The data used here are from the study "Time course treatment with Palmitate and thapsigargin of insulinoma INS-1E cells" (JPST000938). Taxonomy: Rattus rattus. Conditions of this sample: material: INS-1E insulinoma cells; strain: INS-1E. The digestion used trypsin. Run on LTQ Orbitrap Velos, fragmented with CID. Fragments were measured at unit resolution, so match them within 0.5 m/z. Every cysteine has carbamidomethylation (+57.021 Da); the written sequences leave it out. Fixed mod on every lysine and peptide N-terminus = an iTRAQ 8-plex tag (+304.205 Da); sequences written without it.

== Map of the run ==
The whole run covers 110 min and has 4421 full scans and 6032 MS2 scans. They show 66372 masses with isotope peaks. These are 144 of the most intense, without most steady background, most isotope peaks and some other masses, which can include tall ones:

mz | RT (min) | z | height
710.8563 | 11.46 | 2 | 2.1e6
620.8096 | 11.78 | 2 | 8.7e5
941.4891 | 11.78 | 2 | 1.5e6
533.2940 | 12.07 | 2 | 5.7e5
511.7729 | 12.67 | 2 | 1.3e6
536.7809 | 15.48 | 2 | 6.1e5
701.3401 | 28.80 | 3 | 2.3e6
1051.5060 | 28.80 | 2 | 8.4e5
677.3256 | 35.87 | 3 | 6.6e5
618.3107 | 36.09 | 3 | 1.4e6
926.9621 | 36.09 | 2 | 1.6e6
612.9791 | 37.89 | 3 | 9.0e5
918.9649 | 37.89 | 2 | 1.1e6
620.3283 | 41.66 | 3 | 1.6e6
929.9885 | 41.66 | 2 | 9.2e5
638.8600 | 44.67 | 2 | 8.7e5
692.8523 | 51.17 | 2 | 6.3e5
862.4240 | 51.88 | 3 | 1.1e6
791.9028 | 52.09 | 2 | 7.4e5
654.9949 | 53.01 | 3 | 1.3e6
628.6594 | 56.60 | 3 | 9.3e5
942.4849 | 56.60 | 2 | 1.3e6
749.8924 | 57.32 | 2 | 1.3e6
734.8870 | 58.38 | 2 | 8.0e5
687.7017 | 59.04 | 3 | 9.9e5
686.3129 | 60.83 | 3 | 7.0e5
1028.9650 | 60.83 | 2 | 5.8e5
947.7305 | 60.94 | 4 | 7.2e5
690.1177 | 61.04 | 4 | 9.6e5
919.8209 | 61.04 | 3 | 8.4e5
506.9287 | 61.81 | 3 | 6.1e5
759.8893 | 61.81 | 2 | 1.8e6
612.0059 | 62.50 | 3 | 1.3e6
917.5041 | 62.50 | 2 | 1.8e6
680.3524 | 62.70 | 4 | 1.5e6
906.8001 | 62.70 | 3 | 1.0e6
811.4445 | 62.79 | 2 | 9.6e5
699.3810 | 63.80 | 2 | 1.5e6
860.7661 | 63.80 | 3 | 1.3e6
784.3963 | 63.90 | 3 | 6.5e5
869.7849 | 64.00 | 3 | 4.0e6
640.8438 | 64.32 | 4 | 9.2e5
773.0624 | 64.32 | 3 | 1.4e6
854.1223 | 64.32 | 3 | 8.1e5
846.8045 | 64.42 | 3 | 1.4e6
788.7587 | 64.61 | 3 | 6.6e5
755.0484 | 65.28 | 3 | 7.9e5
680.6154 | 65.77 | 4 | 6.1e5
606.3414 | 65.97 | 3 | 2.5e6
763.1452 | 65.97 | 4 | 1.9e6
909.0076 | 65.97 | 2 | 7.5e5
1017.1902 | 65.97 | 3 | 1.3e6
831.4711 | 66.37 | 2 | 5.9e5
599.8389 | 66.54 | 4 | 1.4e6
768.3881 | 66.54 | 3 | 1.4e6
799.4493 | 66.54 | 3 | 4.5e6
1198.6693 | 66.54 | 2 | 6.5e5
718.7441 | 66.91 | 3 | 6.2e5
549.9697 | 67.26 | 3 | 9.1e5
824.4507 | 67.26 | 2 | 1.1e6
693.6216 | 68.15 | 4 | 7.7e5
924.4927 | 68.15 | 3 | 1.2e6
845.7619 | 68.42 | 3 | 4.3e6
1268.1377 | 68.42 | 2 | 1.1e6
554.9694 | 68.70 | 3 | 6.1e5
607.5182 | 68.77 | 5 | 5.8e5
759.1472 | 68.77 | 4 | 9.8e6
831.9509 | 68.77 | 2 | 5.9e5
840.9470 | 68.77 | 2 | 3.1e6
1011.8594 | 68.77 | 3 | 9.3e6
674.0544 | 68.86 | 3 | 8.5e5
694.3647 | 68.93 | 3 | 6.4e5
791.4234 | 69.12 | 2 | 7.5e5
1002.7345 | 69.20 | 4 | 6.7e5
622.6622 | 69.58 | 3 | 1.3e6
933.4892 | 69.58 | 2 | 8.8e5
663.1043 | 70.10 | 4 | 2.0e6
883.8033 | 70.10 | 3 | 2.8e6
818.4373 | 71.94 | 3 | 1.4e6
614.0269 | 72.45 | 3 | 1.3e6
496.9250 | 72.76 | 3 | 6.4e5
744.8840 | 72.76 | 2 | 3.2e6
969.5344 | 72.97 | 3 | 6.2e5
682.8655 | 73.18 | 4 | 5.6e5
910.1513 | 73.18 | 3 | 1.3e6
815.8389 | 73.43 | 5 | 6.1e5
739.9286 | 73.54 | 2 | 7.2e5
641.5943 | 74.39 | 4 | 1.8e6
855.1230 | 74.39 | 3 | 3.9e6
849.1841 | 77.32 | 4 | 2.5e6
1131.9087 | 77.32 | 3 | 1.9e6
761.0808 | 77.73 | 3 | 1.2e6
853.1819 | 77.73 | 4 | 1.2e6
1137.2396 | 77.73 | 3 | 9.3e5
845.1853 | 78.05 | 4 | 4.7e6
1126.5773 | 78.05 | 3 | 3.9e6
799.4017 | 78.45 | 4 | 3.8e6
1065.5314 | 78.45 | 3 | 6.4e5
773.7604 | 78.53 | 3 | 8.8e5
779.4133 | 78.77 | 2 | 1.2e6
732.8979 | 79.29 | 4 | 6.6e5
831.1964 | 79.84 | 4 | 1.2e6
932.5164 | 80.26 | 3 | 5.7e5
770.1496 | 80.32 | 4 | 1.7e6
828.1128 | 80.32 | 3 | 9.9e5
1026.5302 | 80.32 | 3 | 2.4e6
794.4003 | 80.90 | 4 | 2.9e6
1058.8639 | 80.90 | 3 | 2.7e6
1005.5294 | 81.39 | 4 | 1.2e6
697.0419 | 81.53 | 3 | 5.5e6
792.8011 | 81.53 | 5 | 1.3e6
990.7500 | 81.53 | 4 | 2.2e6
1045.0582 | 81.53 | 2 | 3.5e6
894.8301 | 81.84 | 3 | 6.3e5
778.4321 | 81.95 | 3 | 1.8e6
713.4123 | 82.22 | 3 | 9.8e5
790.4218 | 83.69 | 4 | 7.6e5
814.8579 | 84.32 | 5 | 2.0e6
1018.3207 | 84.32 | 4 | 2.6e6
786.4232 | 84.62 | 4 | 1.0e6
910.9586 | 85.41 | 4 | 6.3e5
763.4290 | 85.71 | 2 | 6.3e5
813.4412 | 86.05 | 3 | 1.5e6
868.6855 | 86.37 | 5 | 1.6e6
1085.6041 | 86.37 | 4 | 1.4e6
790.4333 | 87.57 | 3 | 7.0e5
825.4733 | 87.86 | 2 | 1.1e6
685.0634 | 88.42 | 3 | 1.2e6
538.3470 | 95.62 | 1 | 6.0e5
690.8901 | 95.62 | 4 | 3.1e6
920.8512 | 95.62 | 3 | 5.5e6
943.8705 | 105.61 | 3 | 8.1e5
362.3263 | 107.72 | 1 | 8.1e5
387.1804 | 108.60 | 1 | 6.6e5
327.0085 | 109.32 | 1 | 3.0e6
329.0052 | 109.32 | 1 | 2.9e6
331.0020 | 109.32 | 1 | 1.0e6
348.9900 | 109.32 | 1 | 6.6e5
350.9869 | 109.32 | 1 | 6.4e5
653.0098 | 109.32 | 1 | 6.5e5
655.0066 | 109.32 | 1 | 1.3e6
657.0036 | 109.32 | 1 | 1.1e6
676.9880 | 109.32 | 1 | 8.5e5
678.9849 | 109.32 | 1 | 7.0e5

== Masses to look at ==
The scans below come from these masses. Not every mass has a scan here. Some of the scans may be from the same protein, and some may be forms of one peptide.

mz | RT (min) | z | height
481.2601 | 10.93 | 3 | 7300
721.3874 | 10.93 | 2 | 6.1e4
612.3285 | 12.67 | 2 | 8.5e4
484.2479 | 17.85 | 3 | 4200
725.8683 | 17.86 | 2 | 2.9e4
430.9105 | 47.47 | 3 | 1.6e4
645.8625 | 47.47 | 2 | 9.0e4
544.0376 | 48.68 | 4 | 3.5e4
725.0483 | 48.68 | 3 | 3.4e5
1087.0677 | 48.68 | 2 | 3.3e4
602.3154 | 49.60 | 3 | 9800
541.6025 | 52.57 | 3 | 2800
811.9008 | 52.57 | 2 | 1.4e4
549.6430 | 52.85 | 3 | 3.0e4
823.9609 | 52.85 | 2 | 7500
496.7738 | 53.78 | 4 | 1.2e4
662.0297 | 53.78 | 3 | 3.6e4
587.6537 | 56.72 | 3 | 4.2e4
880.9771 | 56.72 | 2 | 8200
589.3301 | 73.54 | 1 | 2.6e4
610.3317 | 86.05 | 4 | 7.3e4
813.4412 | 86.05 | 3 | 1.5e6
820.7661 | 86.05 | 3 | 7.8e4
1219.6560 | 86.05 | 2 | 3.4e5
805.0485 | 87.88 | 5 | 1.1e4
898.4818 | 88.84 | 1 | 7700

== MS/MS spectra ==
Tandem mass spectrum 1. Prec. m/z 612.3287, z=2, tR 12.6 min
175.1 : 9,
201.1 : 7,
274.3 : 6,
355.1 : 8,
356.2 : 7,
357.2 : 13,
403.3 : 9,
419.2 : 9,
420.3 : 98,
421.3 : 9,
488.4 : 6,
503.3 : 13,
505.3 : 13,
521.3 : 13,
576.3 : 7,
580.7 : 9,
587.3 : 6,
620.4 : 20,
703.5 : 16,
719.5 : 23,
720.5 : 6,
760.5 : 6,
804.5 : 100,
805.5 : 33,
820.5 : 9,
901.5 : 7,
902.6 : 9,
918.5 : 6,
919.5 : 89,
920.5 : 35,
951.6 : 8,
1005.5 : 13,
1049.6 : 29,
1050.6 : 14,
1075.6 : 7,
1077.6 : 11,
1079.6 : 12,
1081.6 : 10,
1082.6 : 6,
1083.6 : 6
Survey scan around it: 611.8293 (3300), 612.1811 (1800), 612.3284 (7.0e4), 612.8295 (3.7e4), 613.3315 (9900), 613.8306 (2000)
Candidate: DTVVTNDR 0.99
Peak labels: y1 at 175.1, y4 at 505.3, y6 at 703.5, y7 at 804.5, b1 at 420.3, b2 at 521.3, b3 at 620.4, b4 at 719.5, b5 at 820.5, b7 at 1049.6, y4-NH3 at 488.4, y5-NH3 at 587.3, b2-H2O at 503.3, b1 iso1 at 421.3, b4 iso1 at 720.5, y7 iso1 at 805.5, b7 iso1 at 1050.6

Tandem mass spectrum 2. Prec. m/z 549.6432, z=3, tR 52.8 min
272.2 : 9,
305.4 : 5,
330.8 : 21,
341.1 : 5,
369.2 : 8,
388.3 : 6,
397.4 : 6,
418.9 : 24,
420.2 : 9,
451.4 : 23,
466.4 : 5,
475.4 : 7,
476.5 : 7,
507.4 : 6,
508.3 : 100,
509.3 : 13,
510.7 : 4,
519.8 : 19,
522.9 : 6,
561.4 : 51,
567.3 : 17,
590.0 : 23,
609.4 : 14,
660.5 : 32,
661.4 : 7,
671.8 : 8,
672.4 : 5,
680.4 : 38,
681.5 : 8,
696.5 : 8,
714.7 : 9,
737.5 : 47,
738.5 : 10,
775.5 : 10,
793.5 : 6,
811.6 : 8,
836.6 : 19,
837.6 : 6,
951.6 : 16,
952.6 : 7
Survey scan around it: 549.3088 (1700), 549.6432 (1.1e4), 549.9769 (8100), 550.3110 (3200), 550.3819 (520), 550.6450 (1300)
Candidate: DFIGVDSTGK 0.99
Peak labels: y1 at 451.4, y2 at 508.3, y3 at 609.4, y3^2 at 305.4, y4 at 696.5, y5 at 811.6, b1 at 420.2, b2 at 567.3, b3 at 680.4, b4 at 737.5, b5 at 836.6, b5^2 at 418.9, b6 at 951.6, b7^2 at 519.8, y5-H2O at 793.5, y5-H2O^2 at 397.4, y7-H2O^2 at 475.4, b7-H2O^2 at 510.7, b8-H2O^2 at 561.4, b9-H2O^2 at 590.0, y2 iso1 at 509.3, b3 iso1 at 681.5, b4 iso1 at 738.5, b5 iso1 at 837.6, b6 iso1 at 952.6

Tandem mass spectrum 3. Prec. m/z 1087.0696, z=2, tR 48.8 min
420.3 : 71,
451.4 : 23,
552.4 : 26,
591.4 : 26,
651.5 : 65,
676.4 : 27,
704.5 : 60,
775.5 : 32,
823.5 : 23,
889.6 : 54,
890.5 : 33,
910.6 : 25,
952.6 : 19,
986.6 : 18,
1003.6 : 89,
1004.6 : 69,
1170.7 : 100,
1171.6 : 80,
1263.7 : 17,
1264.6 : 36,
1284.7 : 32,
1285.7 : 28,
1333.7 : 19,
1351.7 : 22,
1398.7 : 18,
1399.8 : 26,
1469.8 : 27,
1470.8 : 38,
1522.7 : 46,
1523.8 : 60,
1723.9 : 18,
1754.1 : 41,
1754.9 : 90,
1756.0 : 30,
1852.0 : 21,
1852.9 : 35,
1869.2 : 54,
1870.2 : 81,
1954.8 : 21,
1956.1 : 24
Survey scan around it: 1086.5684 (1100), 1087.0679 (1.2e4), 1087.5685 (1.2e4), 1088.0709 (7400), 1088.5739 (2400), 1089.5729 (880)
Candidate: DGNLANNPYSGDVTK 0.99
Peak labels: y1 at 451.4, y2 at 552.4, y3 at 651.5, y5 at 823.5, y6 at 910.6, y8 at 1170.7, y9 at 1284.7, y10 at 1398.7, y11 at 1469.8, y14 at 1754.1, b1 at 420.3, b3 at 591.4, b4 at 704.5, b5 at 775.5, b6 at 889.6, b7 at 1003.6, b9 at 1263.7, b12 at 1522.7, b7-NH3 at 986.6, b10-NH3 at 1333.7, a4 at 676.4, b6 iso1 at 890.5, b7 iso1 at 1004.6, y8 iso1 at 1171.6, y9 iso1 at 1285.7

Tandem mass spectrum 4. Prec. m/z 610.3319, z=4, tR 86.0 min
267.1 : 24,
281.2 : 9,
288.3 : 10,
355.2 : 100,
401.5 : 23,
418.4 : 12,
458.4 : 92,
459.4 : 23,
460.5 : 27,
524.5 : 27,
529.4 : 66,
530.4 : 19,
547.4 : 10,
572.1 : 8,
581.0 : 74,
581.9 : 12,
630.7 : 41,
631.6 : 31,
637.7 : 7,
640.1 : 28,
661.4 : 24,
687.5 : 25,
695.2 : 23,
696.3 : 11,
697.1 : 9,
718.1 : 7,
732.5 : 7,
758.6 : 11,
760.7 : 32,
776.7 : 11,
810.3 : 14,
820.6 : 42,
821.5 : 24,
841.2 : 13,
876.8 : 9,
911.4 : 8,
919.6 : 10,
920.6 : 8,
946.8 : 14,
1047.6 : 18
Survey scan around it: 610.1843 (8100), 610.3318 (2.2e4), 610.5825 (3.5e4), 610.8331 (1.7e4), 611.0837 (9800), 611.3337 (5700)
Candidate: LEGSEVQLVEYEASAAGLIR 0.99
Peak labels: y2 at 288.3, y3 at 401.5, y4 at 458.4, y5 at 529.4, y7 at 687.5, y8 at 758.6, y12^2 at 640.1, y14^2 at 760.7, y15^2 at 810.3, b1 at 418.4, b2 at 547.4, b5 at 820.6, b6 at 919.6, b6^2 at 460.5, b7 at 1047.6, b7^2 at 524.5, b8^2 at 581.0, b9^2 at 630.7, b10^2 at 695.2, b11^2 at 776.7, b12^2 at 841.2, b13^2 at 876.8, y18^2 or b15-H2O^2 at 946.8, y4 iso1 at 459.4, y5 iso1 at 530.4, b5 iso1 at 821.5

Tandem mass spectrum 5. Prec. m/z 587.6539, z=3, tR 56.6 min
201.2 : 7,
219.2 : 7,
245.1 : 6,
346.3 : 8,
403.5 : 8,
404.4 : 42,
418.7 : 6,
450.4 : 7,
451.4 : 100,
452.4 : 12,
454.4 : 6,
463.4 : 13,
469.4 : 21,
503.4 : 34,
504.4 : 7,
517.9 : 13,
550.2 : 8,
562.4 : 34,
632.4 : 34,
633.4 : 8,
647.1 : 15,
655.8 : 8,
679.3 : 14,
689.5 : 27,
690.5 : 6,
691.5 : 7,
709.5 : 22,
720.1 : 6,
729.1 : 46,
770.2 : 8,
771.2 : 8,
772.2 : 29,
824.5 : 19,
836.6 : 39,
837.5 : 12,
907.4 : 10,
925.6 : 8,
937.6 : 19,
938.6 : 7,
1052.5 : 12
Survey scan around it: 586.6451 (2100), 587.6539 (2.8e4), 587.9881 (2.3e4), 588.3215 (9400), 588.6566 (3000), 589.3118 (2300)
Candidate: VVEGFTDEEK 0.99
Peak labels: y1 at 451.4, y3 at 709.5, y4 at 824.5, y5 at 925.6, y5^2 at 463.4, y9^2 at 679.3, b1 at 404.4, b2 at 503.4, b3 at 632.4, b4 at 689.5, b5 at 836.6, b5^2 at 418.7, b6 at 937.6, b6^2 at 469.4, b7 at 1052.5, b9^2 at 655.8, y2-H2O at 562.4, y3-H2O at 691.5, y5-H2O^2 at 454.4, b7-H2O^2 at 517.9, b9-H2O^2 at 647.1, y1 iso1 at 452.4, b2 iso1 at 504.4, b3 iso1 at 633.4, b4 iso1 at 690.5, b5 iso1 at 837.5, b6 iso1 at 938.6

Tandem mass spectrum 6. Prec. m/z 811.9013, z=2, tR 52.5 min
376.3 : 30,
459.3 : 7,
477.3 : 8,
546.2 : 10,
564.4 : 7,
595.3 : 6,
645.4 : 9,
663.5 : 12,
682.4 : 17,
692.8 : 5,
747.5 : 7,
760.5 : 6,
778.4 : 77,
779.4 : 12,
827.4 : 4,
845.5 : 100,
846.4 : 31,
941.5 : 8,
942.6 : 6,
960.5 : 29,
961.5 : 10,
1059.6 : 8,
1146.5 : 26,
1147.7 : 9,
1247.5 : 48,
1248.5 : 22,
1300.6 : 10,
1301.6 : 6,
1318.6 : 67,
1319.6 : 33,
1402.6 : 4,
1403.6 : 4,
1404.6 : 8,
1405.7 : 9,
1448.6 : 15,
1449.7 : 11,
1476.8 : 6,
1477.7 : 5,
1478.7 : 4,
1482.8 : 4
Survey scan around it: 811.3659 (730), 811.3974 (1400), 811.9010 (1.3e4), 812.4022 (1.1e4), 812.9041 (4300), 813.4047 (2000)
Candidate: ATSVDYSSFADR 0.99
Peak labels: y5 at 595.3, y6 at 682.4, y7 at 845.5, y8 at 960.5, y9 at 1059.6, y10 at 1146.5, y11 at 1247.5, b1 at 376.3, b2 at 477.3, b3 at 564.4, b4 at 663.5, b5 at 778.4, b6 at 941.5, b11 at 1448.6, y7-H2O at 827.4, b2-H2O at 459.3, b4-H2O at 645.4, b5-H2O at 760.5, b5 iso1 at 779.4, y7 iso1 at 846.4, y8 iso1 at 961.5, y10 iso1 at 1147.7, y11 iso1 at 1248.5, b11 iso1 at 1449.7

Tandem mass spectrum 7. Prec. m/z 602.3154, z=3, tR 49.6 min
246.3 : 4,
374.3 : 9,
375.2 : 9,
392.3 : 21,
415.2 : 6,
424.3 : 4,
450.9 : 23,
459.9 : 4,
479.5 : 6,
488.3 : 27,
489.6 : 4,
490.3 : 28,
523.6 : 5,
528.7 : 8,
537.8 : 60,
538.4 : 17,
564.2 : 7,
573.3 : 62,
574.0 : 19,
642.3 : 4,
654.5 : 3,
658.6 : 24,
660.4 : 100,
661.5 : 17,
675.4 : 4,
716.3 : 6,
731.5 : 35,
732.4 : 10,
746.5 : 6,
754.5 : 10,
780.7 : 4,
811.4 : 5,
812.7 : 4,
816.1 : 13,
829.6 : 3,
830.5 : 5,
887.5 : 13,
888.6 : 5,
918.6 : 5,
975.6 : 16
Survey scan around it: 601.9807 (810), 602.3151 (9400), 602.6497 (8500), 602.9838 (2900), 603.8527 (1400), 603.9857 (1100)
Candidate: SPGEATAGVAGLDEAR 0.99
Peak labels: y2 at 246.3, y3 at 375.2, y4 at 490.3, y6 at 660.4, y7 at 731.5, y8 at 830.5, y9 at 887.5, b1 at 392.3, b4 at 675.4, b5 at 746.5, b7 at 918.6, b8 at 975.6, b8^2 at 488.3, b9^2 at 537.8, b10^2 at 573.3, b12^2 at 658.6, b14^2 at 780.7, b15^2 at 816.1, y6-H2O at 642.3, b6-H2O at 829.6, y6 iso1 at 661.5, y7 iso1 at 732.4, y9 iso1 at 888.6

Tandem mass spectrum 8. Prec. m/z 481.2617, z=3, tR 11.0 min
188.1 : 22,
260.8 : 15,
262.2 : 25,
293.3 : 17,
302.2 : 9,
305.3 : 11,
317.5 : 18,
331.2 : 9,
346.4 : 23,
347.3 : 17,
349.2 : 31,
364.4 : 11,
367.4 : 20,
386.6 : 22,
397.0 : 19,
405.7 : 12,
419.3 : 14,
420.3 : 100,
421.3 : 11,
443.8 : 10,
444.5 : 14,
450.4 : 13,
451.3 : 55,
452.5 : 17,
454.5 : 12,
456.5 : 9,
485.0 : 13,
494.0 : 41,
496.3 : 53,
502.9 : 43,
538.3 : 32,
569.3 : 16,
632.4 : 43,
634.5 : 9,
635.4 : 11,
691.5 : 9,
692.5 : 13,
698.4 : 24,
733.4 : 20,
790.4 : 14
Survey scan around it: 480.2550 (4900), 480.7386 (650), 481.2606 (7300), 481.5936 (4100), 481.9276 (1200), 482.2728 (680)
Candidate: DPDTGNSK 0.99
Peak labels: y1 at 451.3, y2 at 538.3, y5^2 at 405.7, b1 at 420.3, b3 at 632.4, b4 at 733.4, b4^2 at 367.4, b5 at 790.4, b7^2 at 496.3, y3-NH3 at 635.4, y4-H2O^2 at 346.4, y7-H2O^2 at 502.9, b6-H2O^2 at 443.8, b1 iso1 at 421.3, y1 iso1 at 452.5

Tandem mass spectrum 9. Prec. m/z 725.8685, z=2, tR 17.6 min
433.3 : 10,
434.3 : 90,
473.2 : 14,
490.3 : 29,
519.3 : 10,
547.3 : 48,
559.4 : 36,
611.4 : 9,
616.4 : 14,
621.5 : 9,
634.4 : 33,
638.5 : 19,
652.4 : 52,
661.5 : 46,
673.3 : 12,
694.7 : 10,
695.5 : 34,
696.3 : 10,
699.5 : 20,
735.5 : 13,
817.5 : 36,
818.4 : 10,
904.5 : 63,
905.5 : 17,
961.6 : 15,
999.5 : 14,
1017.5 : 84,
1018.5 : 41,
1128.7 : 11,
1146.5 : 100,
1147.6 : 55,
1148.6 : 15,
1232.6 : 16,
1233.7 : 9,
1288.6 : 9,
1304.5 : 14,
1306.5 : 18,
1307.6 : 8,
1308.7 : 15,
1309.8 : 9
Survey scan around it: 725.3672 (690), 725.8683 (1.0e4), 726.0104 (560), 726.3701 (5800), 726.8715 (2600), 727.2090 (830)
Candidate: ELSTPERGEE 0.99
Peak labels: y4 at 490.3, y7 at 817.5, y8 at 904.5, y9 at 1017.5, b1 at 434.3, b2 at 547.3, b3 at 634.4, b4 at 735.5, b6 at 961.6, b7^2 at 559.4, b9^2 at 652.4, y4-NH3 at 473.2, y9-H2O at 999.5, b3-H2O at 616.4, a2 at 519.3, y7 iso1 at 818.4, y8 iso1 at 905.5, y9 iso1 at 1018.5

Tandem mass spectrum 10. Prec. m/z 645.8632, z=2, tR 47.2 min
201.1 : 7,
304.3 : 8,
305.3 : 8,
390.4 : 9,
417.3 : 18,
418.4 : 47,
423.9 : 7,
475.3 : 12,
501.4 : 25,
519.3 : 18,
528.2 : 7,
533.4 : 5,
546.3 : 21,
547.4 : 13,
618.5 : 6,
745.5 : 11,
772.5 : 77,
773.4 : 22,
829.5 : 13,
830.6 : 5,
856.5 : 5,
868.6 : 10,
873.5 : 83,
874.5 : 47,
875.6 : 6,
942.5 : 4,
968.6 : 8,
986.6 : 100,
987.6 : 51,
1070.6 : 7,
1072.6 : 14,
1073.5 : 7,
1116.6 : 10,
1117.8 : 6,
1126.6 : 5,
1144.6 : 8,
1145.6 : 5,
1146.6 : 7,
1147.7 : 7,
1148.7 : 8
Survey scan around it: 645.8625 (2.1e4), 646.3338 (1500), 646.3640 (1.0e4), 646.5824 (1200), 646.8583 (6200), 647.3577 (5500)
Candidate: LTPEEIER 0.99
Peak labels: y2 at 304.3, y3 at 417.3, y4 at 546.3, y6 at 772.5, y7 at 873.5, b1 at 418.4, b2 at 519.3, b4 at 745.5, b7 at 1116.6, b2-H2O at 501.4, a1 at 390.4, y6 iso1 at 773.4, b7 iso1 at 1117.8

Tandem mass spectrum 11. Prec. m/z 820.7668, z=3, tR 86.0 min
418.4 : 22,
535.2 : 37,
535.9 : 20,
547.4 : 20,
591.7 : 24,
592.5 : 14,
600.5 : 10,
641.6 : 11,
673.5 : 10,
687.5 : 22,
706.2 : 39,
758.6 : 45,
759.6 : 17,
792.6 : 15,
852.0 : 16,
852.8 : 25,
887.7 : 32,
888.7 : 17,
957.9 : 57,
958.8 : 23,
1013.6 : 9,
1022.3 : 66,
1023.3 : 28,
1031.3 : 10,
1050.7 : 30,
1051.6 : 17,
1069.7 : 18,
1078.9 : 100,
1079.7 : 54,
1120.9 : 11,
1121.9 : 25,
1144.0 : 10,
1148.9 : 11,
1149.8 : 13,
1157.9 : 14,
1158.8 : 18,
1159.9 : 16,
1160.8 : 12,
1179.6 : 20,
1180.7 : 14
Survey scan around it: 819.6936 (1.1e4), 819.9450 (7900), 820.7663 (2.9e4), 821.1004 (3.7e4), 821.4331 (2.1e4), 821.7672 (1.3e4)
Candidate: LEGSEVQLVEYEASAAGLIR with a sodium ion in place of a proton (+21.982 Da) (unlocalised) 0.40
Peak labels: y6 at 600.5, y7 at 687.5, y8 at 758.6, y10 at 1050.7, y11 at 1179.6, y18^2 at 957.9, y19^2 at 1022.3, b1 at 418.4, b2 at 547.4, b7 at 1069.7, b10^2 at 706.2, b12^2 at 852.0, b19^2 at 1144.0, b4-H2O at 673.5, b13^2 or y9 at 887.7, y8 iso1 at 759.6, y11 iso1 at 1180.7

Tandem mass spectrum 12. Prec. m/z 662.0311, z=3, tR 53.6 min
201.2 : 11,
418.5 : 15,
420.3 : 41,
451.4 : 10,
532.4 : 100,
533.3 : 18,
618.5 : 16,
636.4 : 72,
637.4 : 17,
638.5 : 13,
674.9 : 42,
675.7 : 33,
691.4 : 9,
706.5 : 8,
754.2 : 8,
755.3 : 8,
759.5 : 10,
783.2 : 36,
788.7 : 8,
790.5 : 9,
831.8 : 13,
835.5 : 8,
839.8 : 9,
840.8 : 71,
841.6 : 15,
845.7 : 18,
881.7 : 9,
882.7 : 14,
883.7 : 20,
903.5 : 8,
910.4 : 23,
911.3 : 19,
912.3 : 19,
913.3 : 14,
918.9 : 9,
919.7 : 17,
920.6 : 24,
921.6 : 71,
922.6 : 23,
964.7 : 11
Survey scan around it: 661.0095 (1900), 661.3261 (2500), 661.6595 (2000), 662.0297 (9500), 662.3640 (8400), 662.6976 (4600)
Candidate: DTDLGDVEEKVR 0.99
Peak labels: y3 at 706.5, y4 at 835.5, y4^2 at 418.5, y5 at 964.7, y6^2 at 532.4, y9^2 at 674.9, y11^2 at 783.2, b1 at 420.3, b3 at 636.4, b6 at 921.6, b5-H2O at 788.7, b6-H2O at 903.5, y8^2 or b3-H2O at 618.5, b3 iso1 at 637.4, b6 iso1 at 922.6

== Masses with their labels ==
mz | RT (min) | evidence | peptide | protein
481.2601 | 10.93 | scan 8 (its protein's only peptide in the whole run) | DPDTGNSK | Sf3b4 (rests on one peptide)
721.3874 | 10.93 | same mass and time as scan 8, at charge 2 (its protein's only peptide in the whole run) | DPDTGNSK | Sf3b4 (rests on one peptide)
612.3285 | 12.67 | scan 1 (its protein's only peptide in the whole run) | DTVVTNDR | Fuca2 (rests on one peptide)
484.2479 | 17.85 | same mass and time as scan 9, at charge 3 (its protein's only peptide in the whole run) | ELSTPERGEE | Tex264 (rests on one peptide)
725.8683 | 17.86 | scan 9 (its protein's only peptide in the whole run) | ELSTPERGEE | Tex264 (rests on one peptide)
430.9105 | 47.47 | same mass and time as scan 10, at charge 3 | LTPEEIER | Hspa5
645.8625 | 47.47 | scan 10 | LTPEEIER | Hspa5
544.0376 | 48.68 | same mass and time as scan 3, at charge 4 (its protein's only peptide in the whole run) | DGNLANNPYSGDVTK | Ubap2 (rests on one peptide)
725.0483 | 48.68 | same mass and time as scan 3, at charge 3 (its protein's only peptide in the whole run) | DGNLANNPYSGDVTK | Ubap2 (rests on one peptide)
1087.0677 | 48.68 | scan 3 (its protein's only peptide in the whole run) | DGNLANNPYSGDVTK | Ubap2 (rests on one peptide)
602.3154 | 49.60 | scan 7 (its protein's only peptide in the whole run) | SPGEATAGVAGLDEAR | Kdm4b (rests on one peptide)
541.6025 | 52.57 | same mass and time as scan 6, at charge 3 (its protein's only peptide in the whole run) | ATSVDYSSFADR | C2cd5 (rests on one peptide)
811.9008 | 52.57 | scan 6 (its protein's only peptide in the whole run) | ATSVDYSSFADR | C2cd5 (rests on one peptide)
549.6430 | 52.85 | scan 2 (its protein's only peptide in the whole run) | DFIGVDSTGK | Eif2b3 (rests on one peptide)
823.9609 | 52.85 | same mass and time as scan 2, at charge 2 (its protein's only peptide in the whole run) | DFIGVDSTGK | Eif2b3 (rests on one peptide)
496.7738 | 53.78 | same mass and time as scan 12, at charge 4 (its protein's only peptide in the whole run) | DTDLGDVEEKVR | Scfd2 (rests on one peptide)
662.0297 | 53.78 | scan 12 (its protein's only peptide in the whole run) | DTDLGDVEEKVR | Scfd2 (rests on one peptide)
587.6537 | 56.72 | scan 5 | VVEGFTDEEK | Ube3c
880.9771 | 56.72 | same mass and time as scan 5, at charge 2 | VVEGFTDEEK | Ube3c
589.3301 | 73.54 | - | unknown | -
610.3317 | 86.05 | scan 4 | LEGSEVQLVEYEASAAGLIR | Dpp3
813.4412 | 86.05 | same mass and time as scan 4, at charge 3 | LEGSEVQLVEYEASAAGLIR | Dpp3
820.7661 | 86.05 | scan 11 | LEGSEVQLVEYEASAAGLIR and a sodium ion in place of a proton (+21.982 Da), position not fixed by the fragments (only a guess) | Dpp3, if the peptide is right
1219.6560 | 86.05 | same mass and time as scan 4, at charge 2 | LEGSEVQLVEYEASAAGLIR | Dpp3
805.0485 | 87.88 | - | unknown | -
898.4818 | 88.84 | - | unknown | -